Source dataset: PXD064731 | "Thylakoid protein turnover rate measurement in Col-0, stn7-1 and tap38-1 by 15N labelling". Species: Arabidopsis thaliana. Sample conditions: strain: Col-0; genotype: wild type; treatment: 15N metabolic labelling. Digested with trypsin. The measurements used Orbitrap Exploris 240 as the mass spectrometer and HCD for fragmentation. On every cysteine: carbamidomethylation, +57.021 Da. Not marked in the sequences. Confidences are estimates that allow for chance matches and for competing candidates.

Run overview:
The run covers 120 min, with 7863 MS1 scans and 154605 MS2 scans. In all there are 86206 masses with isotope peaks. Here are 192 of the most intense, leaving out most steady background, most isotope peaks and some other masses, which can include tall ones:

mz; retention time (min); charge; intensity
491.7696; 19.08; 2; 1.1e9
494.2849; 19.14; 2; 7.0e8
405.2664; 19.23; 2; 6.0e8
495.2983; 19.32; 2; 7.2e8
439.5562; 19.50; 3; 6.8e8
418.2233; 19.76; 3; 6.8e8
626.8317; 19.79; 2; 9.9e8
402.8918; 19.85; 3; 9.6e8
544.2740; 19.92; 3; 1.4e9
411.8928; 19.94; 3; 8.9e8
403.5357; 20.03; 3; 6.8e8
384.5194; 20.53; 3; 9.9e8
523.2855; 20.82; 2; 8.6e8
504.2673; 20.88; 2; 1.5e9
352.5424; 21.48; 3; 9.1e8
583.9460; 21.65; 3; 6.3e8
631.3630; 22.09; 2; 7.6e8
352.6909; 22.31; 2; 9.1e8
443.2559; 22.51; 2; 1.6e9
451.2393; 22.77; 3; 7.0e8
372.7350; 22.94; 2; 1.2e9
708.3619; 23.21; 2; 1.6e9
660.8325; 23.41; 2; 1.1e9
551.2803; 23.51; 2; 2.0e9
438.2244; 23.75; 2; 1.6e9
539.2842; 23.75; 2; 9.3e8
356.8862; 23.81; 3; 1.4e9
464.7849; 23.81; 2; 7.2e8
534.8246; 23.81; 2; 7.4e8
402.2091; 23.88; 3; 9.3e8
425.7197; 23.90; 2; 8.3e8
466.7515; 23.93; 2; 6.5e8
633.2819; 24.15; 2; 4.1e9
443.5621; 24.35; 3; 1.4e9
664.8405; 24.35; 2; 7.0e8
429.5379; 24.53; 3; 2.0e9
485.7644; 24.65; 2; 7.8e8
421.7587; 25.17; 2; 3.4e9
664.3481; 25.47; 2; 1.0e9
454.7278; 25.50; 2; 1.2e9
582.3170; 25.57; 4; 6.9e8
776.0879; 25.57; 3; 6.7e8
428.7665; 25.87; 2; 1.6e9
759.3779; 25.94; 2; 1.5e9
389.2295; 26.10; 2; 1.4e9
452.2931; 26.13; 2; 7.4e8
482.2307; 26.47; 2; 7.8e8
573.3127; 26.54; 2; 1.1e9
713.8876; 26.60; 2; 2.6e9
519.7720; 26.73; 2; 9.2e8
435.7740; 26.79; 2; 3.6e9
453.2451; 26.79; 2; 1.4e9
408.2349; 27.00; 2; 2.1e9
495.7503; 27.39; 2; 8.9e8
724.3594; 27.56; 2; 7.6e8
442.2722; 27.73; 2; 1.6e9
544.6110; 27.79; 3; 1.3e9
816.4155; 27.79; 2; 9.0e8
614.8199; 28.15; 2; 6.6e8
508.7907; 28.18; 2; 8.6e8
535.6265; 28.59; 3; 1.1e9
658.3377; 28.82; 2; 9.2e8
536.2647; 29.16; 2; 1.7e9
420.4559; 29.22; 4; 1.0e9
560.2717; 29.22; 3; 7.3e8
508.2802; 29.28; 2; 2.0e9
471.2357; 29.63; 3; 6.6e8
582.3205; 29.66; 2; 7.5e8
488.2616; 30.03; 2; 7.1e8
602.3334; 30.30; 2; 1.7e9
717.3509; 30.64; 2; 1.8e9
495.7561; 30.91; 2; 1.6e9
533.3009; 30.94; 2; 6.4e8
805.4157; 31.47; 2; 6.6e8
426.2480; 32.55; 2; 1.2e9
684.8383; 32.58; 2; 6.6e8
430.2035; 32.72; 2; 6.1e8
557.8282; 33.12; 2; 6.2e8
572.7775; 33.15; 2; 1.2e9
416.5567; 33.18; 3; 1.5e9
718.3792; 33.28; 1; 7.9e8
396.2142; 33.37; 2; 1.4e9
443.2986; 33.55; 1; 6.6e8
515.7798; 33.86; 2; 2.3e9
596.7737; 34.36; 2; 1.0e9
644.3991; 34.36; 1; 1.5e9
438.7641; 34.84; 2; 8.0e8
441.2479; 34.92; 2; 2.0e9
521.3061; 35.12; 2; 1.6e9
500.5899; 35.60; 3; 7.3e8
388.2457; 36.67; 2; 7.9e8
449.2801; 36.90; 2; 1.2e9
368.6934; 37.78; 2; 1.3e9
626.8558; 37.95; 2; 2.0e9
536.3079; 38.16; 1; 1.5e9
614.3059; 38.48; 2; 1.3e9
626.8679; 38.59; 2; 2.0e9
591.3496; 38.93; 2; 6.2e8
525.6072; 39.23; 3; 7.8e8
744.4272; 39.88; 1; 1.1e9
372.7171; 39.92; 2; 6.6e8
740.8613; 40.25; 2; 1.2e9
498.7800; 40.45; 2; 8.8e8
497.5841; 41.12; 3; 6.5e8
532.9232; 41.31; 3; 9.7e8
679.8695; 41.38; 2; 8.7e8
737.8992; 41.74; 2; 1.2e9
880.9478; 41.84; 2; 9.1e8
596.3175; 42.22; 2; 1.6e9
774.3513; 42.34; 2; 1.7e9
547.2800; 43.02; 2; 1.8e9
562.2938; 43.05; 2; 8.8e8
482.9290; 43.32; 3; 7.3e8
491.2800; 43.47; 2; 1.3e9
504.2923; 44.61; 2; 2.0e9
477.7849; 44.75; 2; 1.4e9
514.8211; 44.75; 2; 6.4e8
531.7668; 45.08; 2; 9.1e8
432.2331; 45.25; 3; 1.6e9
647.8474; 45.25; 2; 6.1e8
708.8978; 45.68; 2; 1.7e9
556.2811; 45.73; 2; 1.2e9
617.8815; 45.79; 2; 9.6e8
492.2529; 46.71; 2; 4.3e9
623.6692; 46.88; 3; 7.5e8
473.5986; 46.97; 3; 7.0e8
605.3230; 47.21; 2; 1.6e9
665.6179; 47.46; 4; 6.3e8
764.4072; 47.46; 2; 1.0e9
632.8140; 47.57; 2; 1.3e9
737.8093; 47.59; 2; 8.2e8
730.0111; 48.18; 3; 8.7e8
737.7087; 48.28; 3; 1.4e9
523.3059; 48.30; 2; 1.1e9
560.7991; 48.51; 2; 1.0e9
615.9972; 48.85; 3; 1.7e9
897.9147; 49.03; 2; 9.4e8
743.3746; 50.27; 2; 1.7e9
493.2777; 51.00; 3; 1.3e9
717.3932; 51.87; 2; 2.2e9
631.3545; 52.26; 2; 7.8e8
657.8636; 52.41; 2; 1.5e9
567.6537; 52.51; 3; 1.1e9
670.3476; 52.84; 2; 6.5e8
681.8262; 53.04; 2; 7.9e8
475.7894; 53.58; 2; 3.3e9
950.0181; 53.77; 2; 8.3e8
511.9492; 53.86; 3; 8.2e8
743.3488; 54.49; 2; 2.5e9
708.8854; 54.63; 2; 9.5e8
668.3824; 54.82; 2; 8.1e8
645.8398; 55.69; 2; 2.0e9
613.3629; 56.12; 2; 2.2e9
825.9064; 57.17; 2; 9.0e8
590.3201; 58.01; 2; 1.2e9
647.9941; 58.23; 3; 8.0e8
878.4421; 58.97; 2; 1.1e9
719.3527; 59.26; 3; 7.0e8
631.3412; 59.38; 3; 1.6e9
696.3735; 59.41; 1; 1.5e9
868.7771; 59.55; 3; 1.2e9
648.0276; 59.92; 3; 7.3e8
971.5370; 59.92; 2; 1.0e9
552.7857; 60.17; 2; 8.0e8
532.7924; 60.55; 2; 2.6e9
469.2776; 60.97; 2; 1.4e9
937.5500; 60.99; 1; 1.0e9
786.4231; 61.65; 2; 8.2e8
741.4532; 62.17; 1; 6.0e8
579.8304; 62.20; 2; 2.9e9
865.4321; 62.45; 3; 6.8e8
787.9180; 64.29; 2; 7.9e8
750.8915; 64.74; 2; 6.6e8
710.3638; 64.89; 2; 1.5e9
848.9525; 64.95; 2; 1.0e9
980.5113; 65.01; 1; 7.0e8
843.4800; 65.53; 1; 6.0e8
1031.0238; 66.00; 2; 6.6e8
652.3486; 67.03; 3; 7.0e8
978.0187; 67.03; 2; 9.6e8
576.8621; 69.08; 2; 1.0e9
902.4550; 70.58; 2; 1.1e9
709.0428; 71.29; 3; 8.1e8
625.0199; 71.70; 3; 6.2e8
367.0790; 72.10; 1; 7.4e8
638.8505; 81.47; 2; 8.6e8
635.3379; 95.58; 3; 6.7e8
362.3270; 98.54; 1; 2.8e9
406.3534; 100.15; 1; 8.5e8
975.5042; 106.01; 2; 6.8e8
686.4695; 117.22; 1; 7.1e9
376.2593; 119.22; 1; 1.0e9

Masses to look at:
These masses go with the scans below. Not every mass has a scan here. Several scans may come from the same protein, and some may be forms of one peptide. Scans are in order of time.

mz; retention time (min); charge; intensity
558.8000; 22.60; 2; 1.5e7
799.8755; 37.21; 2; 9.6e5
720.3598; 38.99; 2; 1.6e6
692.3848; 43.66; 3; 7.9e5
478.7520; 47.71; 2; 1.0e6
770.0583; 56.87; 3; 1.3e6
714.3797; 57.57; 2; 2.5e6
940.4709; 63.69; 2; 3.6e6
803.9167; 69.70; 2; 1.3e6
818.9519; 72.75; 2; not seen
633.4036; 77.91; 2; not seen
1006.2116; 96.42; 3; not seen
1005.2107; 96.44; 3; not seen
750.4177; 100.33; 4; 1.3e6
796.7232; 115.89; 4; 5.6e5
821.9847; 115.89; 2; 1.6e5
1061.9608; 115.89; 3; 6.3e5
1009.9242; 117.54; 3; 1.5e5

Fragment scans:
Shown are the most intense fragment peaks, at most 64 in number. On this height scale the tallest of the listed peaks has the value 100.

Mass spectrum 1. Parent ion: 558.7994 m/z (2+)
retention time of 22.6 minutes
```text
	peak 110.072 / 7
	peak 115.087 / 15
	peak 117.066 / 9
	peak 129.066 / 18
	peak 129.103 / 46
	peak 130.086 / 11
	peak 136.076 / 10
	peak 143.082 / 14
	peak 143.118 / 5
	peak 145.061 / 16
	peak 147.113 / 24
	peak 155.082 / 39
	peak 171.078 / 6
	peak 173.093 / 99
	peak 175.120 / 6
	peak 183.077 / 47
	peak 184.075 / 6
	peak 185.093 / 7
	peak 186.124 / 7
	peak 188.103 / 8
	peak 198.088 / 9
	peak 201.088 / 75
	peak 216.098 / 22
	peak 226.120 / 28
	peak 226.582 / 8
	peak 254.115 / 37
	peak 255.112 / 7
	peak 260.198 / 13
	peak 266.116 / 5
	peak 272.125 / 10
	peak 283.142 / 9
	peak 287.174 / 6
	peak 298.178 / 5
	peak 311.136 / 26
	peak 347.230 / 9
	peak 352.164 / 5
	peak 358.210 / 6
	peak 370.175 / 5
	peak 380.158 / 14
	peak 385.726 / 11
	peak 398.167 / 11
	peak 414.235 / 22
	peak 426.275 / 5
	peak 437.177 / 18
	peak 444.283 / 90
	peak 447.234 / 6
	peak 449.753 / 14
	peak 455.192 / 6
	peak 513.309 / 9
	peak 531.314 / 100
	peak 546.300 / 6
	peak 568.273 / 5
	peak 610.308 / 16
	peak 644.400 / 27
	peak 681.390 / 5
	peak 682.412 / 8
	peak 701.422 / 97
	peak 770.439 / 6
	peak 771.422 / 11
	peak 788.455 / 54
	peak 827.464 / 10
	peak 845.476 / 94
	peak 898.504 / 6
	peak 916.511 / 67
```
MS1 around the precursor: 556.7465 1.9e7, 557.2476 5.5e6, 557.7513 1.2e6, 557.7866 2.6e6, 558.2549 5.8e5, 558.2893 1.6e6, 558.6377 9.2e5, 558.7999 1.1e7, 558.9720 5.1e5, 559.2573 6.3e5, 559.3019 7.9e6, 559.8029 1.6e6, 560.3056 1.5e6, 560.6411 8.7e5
Suggested sequence: EAAGSGISPSLK
Match confidence: 99%
Protein: hypothetical protein (AT9943_LOCUS6465, A0A7G2E9B1)
Peak identities:
ion	m/z
AA-CO internal	115.087
GS-CO internal	117.066
AG internal	129.066
y1-H2O	129.103
y1-NH3	130.086
AA internal	143.082
GS internal	145.061
y1	147.113
a2	173.093
b2-H2O	183.077
SP internal	185.093
AGS-H2O internal	198.088
b2	201.088
AGS internal	216.098
b3-H2O	254.115
y2	260.198
b3	272.125
ISP internal	298.178
b4-H2O	311.136
y3	347.230
y8-H2O^2	385.726
b5-H2O	398.167
y9-H2O^2	414.235
y4-H2O	426.275
y4	444.283
y10-H2O^2	449.753
b6-H2O	455.192
y5-H2O	513.309
y5	531.314
b7-H2O	568.273
y6	644.400
y7	701.422
y8-H2O	770.439
y8-NH3	771.422
y8	788.455
y9-H2O	827.464
y9	845.476
y10-H2O	898.504
y10	916.511

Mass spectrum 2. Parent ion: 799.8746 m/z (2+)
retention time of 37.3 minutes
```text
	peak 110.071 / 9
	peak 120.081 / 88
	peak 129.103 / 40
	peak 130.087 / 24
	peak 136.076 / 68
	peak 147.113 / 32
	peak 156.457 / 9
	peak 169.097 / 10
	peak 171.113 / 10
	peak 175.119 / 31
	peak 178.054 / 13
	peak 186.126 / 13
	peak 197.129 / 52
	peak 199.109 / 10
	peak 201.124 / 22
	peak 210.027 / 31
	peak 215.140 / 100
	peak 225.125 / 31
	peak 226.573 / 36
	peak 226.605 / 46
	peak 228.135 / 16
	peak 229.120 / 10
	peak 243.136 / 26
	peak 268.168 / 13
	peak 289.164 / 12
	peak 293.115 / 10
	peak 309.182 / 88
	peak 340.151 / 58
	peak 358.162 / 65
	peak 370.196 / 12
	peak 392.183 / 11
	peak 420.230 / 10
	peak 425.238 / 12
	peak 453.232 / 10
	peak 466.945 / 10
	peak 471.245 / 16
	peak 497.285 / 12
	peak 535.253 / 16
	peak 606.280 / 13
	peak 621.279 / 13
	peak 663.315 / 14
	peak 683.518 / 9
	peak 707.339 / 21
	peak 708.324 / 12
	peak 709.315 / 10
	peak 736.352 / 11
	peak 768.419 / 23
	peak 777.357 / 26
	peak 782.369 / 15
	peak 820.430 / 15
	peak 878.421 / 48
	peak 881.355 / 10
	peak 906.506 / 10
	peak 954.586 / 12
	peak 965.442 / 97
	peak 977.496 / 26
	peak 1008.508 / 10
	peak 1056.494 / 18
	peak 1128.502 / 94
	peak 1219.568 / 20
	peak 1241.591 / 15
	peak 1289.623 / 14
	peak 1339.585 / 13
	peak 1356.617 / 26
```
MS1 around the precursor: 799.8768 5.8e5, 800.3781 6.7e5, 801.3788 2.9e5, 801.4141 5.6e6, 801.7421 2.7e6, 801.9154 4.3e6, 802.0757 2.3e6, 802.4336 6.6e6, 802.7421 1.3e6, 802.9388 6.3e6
Suggested sequence: EIDLYSTNQDCIK
Match confidence: 99%
Protein: Ras-related protein RABC1 (RABC1, O23657)
Peak identities:
ion	m/z
y1-H2O	129.103
y1-NH3	130.087
Imm-Y	136.076
y1	147.113
ID-CO internal	201.124
a2	215.140
b2-H2O	225.125
ID internal	229.120
b2	243.136
b3-H2O	340.151
b3	358.162
DLY internal	392.183
y3	420.230
b4-H2O	453.232
b4	471.245
y4	535.253
y5	663.315
y6	777.357
y8	965.442
y9	1128.502
y10	1241.591
y11-NH3	1339.585
y11	1356.617

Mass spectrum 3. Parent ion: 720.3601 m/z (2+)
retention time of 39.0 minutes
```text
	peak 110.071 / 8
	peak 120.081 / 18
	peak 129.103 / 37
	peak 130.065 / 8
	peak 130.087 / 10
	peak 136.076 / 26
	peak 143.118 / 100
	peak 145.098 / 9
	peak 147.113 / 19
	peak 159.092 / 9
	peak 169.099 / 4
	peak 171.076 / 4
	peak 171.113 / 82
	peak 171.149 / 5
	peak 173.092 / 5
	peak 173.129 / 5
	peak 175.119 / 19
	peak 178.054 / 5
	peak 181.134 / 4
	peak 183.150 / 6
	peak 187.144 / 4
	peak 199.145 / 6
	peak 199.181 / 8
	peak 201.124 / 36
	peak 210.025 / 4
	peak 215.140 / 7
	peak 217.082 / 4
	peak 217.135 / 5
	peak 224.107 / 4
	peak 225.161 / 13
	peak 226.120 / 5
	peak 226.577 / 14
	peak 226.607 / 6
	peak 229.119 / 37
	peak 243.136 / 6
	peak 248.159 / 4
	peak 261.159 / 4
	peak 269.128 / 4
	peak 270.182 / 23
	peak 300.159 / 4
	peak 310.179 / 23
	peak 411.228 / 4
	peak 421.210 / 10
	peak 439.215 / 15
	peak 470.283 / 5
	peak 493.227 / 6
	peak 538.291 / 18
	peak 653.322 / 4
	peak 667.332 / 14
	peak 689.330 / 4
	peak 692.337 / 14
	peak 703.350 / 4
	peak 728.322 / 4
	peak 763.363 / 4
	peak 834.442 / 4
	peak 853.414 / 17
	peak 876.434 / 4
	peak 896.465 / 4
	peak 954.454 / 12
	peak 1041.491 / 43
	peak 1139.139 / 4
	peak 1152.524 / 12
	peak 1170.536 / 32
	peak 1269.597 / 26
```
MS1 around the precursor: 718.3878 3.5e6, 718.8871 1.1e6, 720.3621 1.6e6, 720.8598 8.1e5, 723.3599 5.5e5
Suggested sequence: AVVESTWEVEYK
Match confidence: 99%
Protein: L-ascorbate oxidase (AAO, Q8LPL3)
Peak identities:
ion	m/z
y1-H2O	129.103
y1-NH3	130.087
Imm-Y	136.076
a2	143.118
y1	147.113
Imm-W	159.092
b2	171.113
VV-CO internal	171.149
VV internal	199.145
VE-CO internal	201.124
ES internal	217.082
VE internal	229.119
b3	270.182
y2	310.179
y3-H2O	421.210
y3	439.215
y4	538.291
y5	667.332
y6	853.414
y7	954.454
y8	1041.491
y9-H2O	1152.524
y9	1170.536
y10	1269.597

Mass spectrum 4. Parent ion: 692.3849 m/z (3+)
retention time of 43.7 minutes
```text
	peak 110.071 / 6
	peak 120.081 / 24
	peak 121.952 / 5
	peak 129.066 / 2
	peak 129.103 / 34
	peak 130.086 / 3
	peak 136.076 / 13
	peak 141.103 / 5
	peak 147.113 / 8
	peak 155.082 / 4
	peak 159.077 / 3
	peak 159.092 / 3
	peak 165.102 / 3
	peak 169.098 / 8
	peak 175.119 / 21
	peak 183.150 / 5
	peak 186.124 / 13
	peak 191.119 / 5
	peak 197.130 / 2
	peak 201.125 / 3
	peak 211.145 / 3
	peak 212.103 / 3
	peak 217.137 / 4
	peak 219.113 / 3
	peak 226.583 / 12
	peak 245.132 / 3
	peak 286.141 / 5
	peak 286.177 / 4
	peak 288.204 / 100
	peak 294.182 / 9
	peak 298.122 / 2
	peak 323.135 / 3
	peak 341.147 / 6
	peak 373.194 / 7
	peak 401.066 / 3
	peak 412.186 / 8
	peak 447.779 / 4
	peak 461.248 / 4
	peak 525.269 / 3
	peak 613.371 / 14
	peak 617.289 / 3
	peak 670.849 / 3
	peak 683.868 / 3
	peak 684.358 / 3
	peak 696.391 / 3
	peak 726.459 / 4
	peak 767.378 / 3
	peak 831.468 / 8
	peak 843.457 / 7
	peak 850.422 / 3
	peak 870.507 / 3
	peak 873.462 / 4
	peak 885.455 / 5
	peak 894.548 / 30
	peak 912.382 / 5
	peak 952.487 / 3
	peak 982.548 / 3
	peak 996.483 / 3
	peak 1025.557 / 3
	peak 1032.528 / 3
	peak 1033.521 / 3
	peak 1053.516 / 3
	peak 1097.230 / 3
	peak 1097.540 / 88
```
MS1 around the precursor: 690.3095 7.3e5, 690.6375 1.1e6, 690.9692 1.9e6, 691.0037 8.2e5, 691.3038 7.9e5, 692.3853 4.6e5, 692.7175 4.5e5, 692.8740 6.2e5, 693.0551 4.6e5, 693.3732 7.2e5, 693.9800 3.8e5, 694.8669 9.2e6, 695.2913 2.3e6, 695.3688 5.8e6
Suggested sequence: GKPPPAFEQTQPALPVLER
Match confidence: 90%
Protein: Importin subunit alpha-3 (IMPA3, O04294)
Peak identities:
ion	m/z
Imm-F	120.081
b2-NH3	169.098
y1	175.119
b2	186.124
y8^2	447.779
y5	613.371
y6	726.459
y8	894.548
b9	952.487
b10	1053.516

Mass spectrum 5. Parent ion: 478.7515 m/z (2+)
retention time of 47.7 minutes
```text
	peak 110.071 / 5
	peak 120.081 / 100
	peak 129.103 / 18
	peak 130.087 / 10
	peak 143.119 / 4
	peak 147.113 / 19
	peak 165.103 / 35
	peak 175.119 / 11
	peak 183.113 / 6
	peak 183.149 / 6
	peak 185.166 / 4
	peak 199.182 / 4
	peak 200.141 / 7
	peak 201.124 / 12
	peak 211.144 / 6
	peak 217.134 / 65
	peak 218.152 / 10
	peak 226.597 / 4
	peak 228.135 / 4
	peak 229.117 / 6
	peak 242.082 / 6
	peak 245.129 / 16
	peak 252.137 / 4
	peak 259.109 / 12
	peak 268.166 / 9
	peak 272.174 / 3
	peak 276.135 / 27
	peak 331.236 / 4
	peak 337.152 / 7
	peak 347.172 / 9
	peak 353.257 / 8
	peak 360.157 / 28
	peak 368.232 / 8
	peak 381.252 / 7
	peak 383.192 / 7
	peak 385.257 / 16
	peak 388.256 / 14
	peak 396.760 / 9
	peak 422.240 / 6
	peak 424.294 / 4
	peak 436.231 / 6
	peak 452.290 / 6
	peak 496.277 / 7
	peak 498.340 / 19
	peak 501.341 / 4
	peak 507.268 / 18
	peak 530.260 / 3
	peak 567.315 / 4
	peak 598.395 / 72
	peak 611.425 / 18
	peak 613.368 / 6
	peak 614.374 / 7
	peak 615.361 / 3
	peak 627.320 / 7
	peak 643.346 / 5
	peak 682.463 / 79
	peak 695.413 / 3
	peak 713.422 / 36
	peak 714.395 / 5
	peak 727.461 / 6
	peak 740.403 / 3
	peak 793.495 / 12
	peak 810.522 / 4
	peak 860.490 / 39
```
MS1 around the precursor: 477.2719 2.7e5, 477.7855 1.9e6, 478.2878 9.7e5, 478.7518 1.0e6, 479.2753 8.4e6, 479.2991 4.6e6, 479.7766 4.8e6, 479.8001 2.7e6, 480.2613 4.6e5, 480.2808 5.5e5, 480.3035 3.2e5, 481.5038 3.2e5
Suggested sequence: [-17.0265]-QPAGIAGFGR
Match confidence: 90%
Protein: Peptidase A1 domain-containing protein (AXX17_At3g46910, A0A178VK55)
Peak identities:
ion	m/z
Imm-F	120.081
y1	175.119
a3	252.137
b4	337.152
y4	436.231
y5	507.268
Looks chimeric with: FQAILPLR, 2+, precursor 479.30. Ions: b2 276.135, b3 347.172, y3 385.257, y4 498.340, y5 611.425, y6 682.463, y7 810.522

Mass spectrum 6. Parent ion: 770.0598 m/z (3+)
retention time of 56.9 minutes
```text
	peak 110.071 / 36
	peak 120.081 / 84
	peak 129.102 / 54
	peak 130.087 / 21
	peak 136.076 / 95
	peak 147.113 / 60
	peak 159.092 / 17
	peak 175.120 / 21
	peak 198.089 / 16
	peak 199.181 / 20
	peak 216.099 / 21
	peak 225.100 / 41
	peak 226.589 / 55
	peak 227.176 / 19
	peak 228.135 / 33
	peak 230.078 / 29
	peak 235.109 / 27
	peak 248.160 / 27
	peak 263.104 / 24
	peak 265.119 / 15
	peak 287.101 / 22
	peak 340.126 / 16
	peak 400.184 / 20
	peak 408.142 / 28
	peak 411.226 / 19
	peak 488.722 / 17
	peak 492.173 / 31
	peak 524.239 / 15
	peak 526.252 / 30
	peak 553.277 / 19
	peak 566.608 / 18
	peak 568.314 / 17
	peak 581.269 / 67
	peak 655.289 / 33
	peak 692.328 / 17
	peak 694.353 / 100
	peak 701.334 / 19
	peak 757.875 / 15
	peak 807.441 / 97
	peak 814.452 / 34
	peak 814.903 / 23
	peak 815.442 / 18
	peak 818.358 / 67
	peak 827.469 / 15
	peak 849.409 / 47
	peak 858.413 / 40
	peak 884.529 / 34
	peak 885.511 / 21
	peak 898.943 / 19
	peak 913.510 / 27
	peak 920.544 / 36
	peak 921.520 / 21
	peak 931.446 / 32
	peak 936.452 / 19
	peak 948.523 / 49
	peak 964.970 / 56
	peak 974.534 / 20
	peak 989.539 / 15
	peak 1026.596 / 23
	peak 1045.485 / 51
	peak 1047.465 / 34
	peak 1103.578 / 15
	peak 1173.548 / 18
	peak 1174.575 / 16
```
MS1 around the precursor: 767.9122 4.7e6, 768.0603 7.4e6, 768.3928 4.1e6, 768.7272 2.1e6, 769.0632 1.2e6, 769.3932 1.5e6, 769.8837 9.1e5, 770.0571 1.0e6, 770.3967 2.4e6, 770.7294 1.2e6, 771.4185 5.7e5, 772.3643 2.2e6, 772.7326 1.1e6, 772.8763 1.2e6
Suggested sequence: SHDQLILLNTQNLYEDYTK
Match confidence: 99%
Protein: L-ascorbate oxidase (AAO, Q8LPL3)
Peak identities:
ion	m/z
Imm-H	110.071
y1-H2O	129.102
y1-NH3	130.087
Imm-Y	136.076
y1	147.113
NT-H2O internal	198.089
LI-CO internal	199.181
NT internal	216.099
b2	225.100
LI internal	227.176
LN internal	228.135
y2	248.160
YT internal	265.119
b3	340.126
YED internal	408.142
y3	411.226
y4	526.252
a5	553.277
b10^2	568.314
b5	581.269
y5	655.289
b6	694.353
b7	807.441
y6	818.358
y7	931.446
y8	1045.485
y9	1173.548

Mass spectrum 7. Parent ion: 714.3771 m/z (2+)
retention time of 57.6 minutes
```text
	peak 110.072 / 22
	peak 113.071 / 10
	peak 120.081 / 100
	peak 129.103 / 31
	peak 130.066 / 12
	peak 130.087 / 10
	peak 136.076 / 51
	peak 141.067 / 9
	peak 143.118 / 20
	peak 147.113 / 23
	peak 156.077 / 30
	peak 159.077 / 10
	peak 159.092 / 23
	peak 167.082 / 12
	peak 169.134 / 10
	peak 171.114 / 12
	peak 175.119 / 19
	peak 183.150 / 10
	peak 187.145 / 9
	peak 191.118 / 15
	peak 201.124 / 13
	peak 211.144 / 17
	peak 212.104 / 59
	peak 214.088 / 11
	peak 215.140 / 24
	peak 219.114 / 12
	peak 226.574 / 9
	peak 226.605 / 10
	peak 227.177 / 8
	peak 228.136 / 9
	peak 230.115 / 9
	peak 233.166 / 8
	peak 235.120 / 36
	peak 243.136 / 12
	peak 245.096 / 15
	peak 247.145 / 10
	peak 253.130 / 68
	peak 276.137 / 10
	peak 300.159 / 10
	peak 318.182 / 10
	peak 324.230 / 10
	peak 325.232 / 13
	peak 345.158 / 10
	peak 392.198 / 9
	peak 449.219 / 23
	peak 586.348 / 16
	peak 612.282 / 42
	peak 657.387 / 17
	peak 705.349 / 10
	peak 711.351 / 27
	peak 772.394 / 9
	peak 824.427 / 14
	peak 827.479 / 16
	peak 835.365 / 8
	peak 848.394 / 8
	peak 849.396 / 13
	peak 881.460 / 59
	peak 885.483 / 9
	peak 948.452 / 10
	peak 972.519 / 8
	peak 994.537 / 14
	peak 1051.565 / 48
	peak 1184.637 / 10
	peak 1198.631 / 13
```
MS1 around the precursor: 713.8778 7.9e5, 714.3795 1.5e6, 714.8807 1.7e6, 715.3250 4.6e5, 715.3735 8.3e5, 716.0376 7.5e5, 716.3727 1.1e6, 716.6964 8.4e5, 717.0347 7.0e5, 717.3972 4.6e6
Suggested sequence: ASAFGLGLVYGNMK
Match confidence: 99%
Protein: Uncharacterized protein F8M21_210 (F8M21_210, Q9LXF0)
Peak identities:
ion	m/z
Imm-F	120.081
y1-H2O	129.103
y1-NH3	130.087
Imm-Y	136.076
b2-H2O	141.067
GL-CO internal	143.118
y1	147.113
b2	159.077
GL internal	171.114
AF-CO internal	191.118
b3-H2O	212.104
AF internal	219.114
GLG internal	228.136
b3	230.115
AFG internal	276.137
FGL internal	318.182
y3	392.198
y4	449.219
y5	612.282
y6	711.351
y7	824.427
y8	881.460
y9	994.537
y10	1051.565
y11	1198.631

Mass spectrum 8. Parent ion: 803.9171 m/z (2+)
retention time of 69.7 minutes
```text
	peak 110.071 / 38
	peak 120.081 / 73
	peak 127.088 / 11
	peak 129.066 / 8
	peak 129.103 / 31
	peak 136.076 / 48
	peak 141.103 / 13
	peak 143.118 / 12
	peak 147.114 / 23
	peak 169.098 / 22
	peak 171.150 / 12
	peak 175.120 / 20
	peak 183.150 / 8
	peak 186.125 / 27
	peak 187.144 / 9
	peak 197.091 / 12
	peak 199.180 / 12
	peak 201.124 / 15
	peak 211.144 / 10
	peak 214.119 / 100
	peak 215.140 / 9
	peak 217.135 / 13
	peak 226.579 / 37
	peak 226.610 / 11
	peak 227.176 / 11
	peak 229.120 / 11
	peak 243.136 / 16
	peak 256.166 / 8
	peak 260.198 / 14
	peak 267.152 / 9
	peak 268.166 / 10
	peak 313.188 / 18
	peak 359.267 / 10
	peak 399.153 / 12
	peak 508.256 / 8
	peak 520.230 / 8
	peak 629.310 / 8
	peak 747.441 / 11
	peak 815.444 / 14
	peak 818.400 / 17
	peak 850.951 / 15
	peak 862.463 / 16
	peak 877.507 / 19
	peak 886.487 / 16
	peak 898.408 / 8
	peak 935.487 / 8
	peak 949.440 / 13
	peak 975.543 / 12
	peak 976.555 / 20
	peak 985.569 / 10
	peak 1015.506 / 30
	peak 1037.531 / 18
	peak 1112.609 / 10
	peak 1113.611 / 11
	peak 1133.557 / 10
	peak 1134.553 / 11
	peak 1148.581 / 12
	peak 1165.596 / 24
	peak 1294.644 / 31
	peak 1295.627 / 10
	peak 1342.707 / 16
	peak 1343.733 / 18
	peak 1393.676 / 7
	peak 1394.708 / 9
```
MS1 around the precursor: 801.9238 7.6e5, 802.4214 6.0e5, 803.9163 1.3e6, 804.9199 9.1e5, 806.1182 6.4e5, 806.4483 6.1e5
Suggested sequence: VNVEQCFEELVLK
Match confidence: 99%
Protein: Ras-related protein RABC1 (RABC1, O23657)
Peak identities:
ion	m/z
Imm-F	120.081
y1-H2O	129.103
y1	147.114
a2	186.125
b2-NH3	197.091
b2	214.119
y2	260.198
b3	313.188
y3	359.267
y7	877.507
y8	1037.531
y9-NH3	1148.581
y9	1165.596
y10	1294.644

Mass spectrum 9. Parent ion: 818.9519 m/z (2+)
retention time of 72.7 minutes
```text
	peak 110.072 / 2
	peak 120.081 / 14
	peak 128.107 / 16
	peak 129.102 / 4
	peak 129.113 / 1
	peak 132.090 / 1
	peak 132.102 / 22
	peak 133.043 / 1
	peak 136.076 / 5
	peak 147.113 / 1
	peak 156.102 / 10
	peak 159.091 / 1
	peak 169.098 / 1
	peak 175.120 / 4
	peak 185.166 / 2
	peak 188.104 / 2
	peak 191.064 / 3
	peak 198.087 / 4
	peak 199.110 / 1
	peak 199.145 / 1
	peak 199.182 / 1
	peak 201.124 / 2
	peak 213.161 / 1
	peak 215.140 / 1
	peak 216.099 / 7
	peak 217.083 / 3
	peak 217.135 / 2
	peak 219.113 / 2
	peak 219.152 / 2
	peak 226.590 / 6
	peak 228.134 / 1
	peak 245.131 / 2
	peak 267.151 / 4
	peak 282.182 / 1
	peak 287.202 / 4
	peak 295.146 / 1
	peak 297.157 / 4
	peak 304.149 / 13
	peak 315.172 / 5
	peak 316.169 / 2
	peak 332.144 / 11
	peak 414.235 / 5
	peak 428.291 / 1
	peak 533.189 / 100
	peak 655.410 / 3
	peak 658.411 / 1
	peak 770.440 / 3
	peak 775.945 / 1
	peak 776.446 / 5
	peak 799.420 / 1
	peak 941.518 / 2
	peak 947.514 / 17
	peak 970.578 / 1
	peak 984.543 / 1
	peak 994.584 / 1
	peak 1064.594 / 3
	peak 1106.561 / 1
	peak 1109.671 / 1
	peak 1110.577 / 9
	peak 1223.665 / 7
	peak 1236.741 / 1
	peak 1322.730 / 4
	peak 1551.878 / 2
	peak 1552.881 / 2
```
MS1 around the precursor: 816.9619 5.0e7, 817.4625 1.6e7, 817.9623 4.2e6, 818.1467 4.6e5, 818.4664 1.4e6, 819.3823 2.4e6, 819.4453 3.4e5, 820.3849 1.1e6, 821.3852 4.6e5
Suggested sequence: NTVVLYPFGWTAIR
Match confidence: 45%
Alternatives: NTVVLYPFGWTALR (45%)
Protein: L-ascorbate oxidase (AAO, Q8LPL3)
Peak identities under the best match:
ion	m/z
Imm-F	120.081
Imm-R	129.113
Imm-Y	136.076
Imm-W	159.091
y1	175.120
a2	188.104
b2-H2O	198.087
b2	216.099
b3-H2O	297.157
b4	414.235
y8	947.514
y9	1110.577
y10	1223.665
y11	1322.730

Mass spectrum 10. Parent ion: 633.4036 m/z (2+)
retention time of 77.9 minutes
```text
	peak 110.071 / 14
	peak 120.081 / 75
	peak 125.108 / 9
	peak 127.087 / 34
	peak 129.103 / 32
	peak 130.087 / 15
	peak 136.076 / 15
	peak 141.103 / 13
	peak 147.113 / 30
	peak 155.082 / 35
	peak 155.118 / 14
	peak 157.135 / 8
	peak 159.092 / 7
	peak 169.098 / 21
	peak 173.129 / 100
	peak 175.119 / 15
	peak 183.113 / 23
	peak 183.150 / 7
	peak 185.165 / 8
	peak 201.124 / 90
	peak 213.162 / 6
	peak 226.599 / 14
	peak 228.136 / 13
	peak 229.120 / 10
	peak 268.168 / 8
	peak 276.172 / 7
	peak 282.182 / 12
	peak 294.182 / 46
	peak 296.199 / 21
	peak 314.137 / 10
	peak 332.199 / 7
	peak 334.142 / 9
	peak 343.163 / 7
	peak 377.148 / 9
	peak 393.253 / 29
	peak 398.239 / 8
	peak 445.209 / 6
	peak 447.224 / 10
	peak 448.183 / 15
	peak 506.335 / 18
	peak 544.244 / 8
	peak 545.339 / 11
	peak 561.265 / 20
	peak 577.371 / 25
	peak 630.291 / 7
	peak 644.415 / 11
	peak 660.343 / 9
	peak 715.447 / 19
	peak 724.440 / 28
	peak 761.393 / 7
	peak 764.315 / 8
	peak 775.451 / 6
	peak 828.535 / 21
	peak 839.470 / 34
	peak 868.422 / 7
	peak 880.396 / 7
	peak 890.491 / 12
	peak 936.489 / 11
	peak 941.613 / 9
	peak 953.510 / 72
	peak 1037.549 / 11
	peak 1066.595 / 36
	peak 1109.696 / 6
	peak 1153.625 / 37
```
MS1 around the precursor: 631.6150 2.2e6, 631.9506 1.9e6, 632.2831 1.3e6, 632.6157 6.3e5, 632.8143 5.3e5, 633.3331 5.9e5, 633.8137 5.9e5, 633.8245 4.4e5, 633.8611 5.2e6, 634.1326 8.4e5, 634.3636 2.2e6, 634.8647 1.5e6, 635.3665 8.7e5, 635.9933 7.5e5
Suggested sequence: GVPAIIGVLASIR
Match confidence: 90%
Protein: Probable methyltransferase PMT15 (At4g00750, Q9ZPH9)
Peak identities:
ion	m/z
a2	129.103
y1	175.119
y7	715.447
y8	828.535
y9	941.613
y11	1109.696
Looks chimeric with: LSLNDFALVFK, 2+, precursor 633.86. Ions: y1 147.113, b2 201.124, y2 294.182, y3 393.253, y4 506.335, y5 577.371, y6 724.440, y7 839.470, y8 953.510, y9 1066.595, y10 1153.625

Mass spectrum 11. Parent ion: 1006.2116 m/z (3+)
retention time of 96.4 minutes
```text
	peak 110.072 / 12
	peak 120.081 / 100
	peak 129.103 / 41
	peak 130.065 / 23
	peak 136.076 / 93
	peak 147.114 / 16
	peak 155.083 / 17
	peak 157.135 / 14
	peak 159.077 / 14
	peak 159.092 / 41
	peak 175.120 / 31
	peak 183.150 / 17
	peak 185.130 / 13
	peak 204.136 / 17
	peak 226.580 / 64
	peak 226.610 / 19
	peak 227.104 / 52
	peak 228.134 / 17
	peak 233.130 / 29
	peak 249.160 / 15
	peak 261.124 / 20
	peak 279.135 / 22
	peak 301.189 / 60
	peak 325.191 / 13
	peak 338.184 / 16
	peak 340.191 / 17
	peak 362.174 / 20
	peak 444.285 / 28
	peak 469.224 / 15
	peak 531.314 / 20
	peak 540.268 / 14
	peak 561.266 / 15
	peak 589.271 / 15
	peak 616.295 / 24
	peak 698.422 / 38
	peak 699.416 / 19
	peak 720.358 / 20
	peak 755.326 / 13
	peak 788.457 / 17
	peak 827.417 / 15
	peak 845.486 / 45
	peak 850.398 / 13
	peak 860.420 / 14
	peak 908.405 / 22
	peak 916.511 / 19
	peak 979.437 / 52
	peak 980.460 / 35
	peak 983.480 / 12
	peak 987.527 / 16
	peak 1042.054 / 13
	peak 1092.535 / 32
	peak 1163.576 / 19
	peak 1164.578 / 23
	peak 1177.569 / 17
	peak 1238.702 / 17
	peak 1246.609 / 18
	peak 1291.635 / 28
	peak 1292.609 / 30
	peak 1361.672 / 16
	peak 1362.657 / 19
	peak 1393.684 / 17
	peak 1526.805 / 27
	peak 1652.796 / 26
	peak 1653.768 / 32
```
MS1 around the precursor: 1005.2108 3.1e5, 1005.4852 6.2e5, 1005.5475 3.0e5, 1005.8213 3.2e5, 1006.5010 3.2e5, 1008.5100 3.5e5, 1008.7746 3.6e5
Suggested sequence: ALTGISAAALTASM[+15.9949]VIPEIAEAAGSGISPSLK isolated at M+3
Match confidence: 90%
Protein: hypothetical protein (AT9943_LOCUS6465, A0A7G2E9B1)
Peak identities:
ion	m/z
y1-H2O	129.103
y1	147.114
a2	157.135
b2	185.130
b4-H2O	325.191
y4	444.285
y5	531.314
y8	788.457
y9	845.486
y10	916.511
y11	987.527
y16	1526.805

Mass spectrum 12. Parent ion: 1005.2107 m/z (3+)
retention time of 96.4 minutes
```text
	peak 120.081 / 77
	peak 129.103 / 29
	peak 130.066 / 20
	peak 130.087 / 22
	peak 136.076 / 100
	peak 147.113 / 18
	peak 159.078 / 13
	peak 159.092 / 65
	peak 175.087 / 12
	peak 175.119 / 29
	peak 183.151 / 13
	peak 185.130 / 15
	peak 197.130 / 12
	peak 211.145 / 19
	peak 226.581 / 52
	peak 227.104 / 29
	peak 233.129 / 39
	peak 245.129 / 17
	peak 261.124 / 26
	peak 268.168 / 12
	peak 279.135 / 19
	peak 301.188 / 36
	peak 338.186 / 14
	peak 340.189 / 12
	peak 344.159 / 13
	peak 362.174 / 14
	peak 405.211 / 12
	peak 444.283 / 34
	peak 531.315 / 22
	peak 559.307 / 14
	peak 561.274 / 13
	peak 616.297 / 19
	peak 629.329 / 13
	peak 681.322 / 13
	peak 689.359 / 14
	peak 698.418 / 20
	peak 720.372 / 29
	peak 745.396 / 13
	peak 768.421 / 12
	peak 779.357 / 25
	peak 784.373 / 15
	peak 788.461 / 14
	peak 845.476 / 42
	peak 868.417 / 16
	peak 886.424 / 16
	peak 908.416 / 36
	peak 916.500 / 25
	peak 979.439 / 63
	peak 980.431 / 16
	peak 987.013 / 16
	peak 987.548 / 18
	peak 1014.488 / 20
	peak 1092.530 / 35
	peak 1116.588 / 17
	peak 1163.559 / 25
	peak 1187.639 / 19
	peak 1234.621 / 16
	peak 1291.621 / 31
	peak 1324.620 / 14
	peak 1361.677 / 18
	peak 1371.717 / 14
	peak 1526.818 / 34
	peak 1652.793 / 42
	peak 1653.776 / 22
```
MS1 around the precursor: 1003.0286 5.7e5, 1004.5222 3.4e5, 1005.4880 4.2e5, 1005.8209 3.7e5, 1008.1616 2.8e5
Compared with scan 1, the neutral mass is about 1897.03 Da heavier. Recurring here: that scan's y1, y4, y5, y8, y9 and y10.
Suggested sequence: ALTGISAAALTASM[+15.9949]VIPEIAEAAGSGISPSLK
Match confidence: 90%
Protein: hypothetical protein (AT9943_LOCUS6465, A0A7G2E9B1)
Peak identities:
ion	m/z
y1-H2O	129.103
y1-NH3	130.087
y1	147.113
b2	185.130
b3-H2O	268.168
y4	444.283
y5	531.315
y8	788.461
y9	845.476
y10	916.500
y20^2	987.013
y11	987.548
y12	1116.588
y13	1187.639
y16	1526.818

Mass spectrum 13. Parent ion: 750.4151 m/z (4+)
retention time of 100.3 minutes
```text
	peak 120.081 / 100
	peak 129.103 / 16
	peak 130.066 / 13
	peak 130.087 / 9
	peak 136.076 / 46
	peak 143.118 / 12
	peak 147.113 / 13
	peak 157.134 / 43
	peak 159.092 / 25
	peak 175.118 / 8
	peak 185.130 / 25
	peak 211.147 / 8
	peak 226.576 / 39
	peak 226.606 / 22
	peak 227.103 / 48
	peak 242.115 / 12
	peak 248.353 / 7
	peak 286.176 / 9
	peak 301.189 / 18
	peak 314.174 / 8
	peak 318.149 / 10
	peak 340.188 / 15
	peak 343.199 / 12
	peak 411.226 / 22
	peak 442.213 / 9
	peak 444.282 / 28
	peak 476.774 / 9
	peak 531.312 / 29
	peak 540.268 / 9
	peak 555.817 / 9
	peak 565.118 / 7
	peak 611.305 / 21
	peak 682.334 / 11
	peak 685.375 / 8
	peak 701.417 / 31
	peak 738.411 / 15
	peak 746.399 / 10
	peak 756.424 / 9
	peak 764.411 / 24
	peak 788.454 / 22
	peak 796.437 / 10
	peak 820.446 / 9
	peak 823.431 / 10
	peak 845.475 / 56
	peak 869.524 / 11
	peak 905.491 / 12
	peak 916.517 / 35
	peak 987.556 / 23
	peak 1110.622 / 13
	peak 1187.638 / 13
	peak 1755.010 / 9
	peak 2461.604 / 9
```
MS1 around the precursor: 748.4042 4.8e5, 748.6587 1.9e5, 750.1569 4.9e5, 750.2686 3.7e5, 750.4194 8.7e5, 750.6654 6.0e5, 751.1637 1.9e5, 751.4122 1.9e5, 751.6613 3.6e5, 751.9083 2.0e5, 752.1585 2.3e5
Suggested sequence: ALTGISAAALTASMVIPEIAEAAGSGISPSLK isolated at M+1
Match confidence: 99%
Protein: hypothetical protein (AT9943_LOCUS6465, A0A7G2E9B1)
Peak identities:
ion	m/z
y1-H2O	129.103
y1-NH3	130.087
y1	147.113
a2	157.134
b2	185.130
IP internal	211.147
PE internal	227.103
b3	286.176
EIA internal	314.174
SMV internal	318.149
IPE internal	340.188
b4	343.199
PEIA internal	411.226
y4	444.282
y5	531.312
PEIAE internal	540.268
PEIAEA internal	611.305
b8	685.375
y7	701.417
b9-H2O	738.411
b9	756.424
y8	788.454
y17^2	820.446
y9	845.475
b10	869.524
y10	916.517
y11	987.556
b13-H2O	1110.622
y13	1187.638

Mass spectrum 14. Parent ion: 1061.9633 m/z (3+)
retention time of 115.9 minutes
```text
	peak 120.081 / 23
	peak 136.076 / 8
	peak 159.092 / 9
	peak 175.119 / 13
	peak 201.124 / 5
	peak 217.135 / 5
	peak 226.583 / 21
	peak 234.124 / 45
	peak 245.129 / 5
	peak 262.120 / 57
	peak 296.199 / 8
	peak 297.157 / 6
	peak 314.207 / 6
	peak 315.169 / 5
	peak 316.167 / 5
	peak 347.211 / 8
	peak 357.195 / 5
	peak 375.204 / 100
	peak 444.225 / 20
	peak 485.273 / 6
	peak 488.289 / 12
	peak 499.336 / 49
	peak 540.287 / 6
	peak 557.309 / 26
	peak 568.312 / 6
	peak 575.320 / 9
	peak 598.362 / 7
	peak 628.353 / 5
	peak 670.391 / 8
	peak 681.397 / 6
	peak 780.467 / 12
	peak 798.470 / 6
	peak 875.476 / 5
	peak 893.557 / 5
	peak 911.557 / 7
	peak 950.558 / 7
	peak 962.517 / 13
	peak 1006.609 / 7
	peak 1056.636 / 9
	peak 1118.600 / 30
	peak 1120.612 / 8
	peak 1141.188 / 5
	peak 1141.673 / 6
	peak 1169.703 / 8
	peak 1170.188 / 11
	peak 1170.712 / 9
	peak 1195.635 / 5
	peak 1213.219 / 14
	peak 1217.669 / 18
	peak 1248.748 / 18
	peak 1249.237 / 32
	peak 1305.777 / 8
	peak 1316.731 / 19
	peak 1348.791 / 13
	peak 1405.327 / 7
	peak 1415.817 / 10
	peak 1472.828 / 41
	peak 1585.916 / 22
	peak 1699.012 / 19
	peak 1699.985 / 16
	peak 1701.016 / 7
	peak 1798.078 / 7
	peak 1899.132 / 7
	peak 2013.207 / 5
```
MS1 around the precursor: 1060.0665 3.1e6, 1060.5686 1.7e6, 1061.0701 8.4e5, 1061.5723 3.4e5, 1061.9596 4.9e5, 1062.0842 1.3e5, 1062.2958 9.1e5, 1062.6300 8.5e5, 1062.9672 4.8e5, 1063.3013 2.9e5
Suggested sequence: NFLLSIASGGLVLTVIIGVVVGVSNFDPVKR
Match confidence: 99%
Protein: hypothetical protein (AT9943_LOCUS6465, A0A7G2E9B1)
Peak identities:
ion	m/z
Imm-F	120.081
y1	175.119
LS internal	201.124
a2	234.124
b2	262.120
LLS-H2O internal	296.199
LLS internal	314.207
SGGL internal	315.169
a3	347.211
b3-H2O	357.195
b3	375.204
b4	488.289
y4	499.336
b5-H2O	557.309
b5	575.320
b6-H2O	670.391
y7	875.476
y8	962.517
y19^2	1006.609
y10	1118.600
y22^2	1141.188
y23^2	1169.703
y24^2	1213.219
y11	1217.669
y25^2	1248.748
y12	1316.731
y27^2	1348.791
y28^2	1405.327
y13	1415.817
y14	1472.828
y15	1585.916
y16	1699.012
y17	1798.078
y18	1899.132

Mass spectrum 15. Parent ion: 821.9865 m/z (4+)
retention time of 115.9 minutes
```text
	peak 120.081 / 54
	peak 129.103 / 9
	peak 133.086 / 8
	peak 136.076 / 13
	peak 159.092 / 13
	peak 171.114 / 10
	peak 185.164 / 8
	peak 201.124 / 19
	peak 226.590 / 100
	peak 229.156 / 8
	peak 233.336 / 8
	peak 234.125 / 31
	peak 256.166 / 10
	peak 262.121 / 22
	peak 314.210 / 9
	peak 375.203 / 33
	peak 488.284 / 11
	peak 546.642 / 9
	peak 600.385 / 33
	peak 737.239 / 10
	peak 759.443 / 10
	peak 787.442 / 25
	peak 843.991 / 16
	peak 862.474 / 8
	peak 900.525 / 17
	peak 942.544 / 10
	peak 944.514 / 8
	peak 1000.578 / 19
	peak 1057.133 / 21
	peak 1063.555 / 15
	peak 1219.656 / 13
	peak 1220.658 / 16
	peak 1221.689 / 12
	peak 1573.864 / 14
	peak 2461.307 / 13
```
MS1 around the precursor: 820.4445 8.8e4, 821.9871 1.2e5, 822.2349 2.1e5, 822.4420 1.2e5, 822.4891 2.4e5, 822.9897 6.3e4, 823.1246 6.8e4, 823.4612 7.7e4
Against scan 14, this peptide measures about 101.05 Da heavier. The peaks in common include that scan's b2, b3 and b4. Moved by the same mass, divided by the ion's charge: scan 14's y4 to 600.385 (y5 here), y8 to 1063.555 (y9 here), y10 to 1219.656 (y11 here), y14 to 1573.864 (y15 here), y19^2 to 1057.133 (y20^2 here).
Suggested sequence: NFLLSIASGGLVLTVIIGVVVGVSNFDPVKRT
Match confidence: 90%
Protein: hypothetical protein (AT9943_LOCUS6465, A0A7G2E9B1)
Peak identities:
ion	m/z
Imm-F	120.081
GL internal	171.114
LS internal	201.124
a2	234.125
GVV internal	256.166
b2	262.121
LLS internal	314.210
b3	375.203
b4	488.284
y5	600.385
b7	759.443
y15^2	787.442
y16^2	843.991
y7	862.474
y17^2	900.525
y19^2	1000.578
y20^2	1057.133
y9	1063.555
y11	1219.656
y11 isotope	1220.658
y15	1573.864

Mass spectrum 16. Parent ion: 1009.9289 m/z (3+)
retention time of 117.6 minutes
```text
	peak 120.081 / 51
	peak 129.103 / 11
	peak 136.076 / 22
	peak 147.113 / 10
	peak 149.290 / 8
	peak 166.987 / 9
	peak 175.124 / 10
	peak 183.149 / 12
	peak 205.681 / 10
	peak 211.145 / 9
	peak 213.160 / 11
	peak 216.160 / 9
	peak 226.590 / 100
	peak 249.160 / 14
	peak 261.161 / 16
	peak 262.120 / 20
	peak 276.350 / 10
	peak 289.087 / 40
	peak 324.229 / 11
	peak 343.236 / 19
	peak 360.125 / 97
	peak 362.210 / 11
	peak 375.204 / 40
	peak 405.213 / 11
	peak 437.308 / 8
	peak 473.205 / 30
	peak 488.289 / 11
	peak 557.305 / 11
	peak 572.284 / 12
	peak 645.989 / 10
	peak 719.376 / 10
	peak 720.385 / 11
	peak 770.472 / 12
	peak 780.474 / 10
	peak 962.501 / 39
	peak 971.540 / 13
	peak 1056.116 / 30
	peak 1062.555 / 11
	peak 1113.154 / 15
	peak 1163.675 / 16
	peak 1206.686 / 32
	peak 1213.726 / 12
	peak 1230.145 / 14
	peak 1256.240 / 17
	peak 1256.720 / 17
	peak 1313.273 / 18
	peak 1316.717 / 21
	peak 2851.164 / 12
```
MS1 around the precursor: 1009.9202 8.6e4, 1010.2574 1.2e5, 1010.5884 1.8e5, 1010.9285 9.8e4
Compared with scan 14, this peptide measures about 156.10 Da lighter. Recurring here: that scan's b2, b3 and b4. Shifted by that mass: scan 14's y4 to 343.236 (y3 here), y7 to 719.376 (y6 here), y10 to 962.501 (y9 here), y14 to 1316.717 (y13 here).
Suggested sequence: NFLLSIASGGLVLTVIIGVVVGVSNFDPVK
Match confidence: 90%
Protein: hypothetical protein (AT9943_LOCUS6465, A0A7G2E9B1)
Peak identities:
ion	m/z
Imm-F	120.081
y1-H2O	129.103
y1	147.113
b2	262.120
y3	343.236
b3	375.204
b4	488.289
b5-H2O	557.305
y6	719.376
y9	962.501
y13	1316.717

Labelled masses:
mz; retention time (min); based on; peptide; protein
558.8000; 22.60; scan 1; EAAGSGISPSLK; hypothetical protein (A0A7G2E9B1)
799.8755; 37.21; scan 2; EIDLYSTNQDCIK; RABC1
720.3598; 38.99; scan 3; AVVESTWEVEYK; AAO
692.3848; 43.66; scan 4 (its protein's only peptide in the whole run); GKPPPAFEQTQPALPVLER; IMPA3 (rests on one peptide)
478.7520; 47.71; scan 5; [-17.0265]-QPAGIAGFGR; Peptidase A1 domain-containing protein (A0A178VK55)
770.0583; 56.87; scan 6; SHDQLILLNTQNLYEDYTK; AAO
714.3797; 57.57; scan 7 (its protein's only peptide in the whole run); ASAFGLGLVYGNMK; Uncharacterized protein F8M21_210 (Q9LXF0) (rests on one peptide)
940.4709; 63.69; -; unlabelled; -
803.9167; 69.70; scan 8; VNVEQCFEELVLK; RABC1
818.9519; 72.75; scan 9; NTVVLYPFGWTAIR (I or L uncertain); AAO
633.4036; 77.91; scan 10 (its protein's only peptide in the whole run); GVPAIIGVLASIR; At4g00750 (rests on one peptide)
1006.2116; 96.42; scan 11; ALTGISAAALTASM[+15.9949]VIPEIAEAAGSGISPSLK isolated at M+3; hypothetical protein (A0A7G2E9B1)
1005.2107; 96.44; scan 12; ALTGISAAALTASM[+15.9949]VIPEIAEAAGSGISPSLK; hypothetical protein (A0A7G2E9B1)
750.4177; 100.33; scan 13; ALTGISAAALTASMVIPEIAEAAGSGISPSLK isolated at M+1; hypothetical protein (A0A7G2E9B1)
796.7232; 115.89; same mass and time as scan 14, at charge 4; NFLLSIASGGLVLTVIIGVVVGVSNFDPVKR; hypothetical protein (A0A7G2E9B1)
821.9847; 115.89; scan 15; NFLLSIASGGLVLTVIIGVVVGVSNFDPVKRT; hypothetical protein (A0A7G2E9B1)
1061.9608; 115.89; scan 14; NFLLSIASGGLVLTVIIGVVVGVSNFDPVKR; hypothetical protein (A0A7G2E9B1)
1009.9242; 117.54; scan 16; NFLLSIASGGLVLTVIIGVVVGVSNFDPVK; hypothetical protein (A0A7G2E9B1)

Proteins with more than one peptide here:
- Scans 1, 11, 12, 13, 14, 15 and 16: 5 peptides of hypothetical protein (AT9943_LOCUS6465, A0A7G2E9B1). These scans cover residues 292-355 of its 355 residues.
- Scans 2 and 8: 2 peptides of Ras-related protein RABC1 (RABC1, O23657). These scans cover residues 110-122 and 162-174 of its 212 residues.
- Scans 3, 6 and 9: 3 peptides of L-ascorbate oxidase (AAO, Q8LPL3). These scans cover residues 22-33, 361-379 and 501-514 of its 573 residues.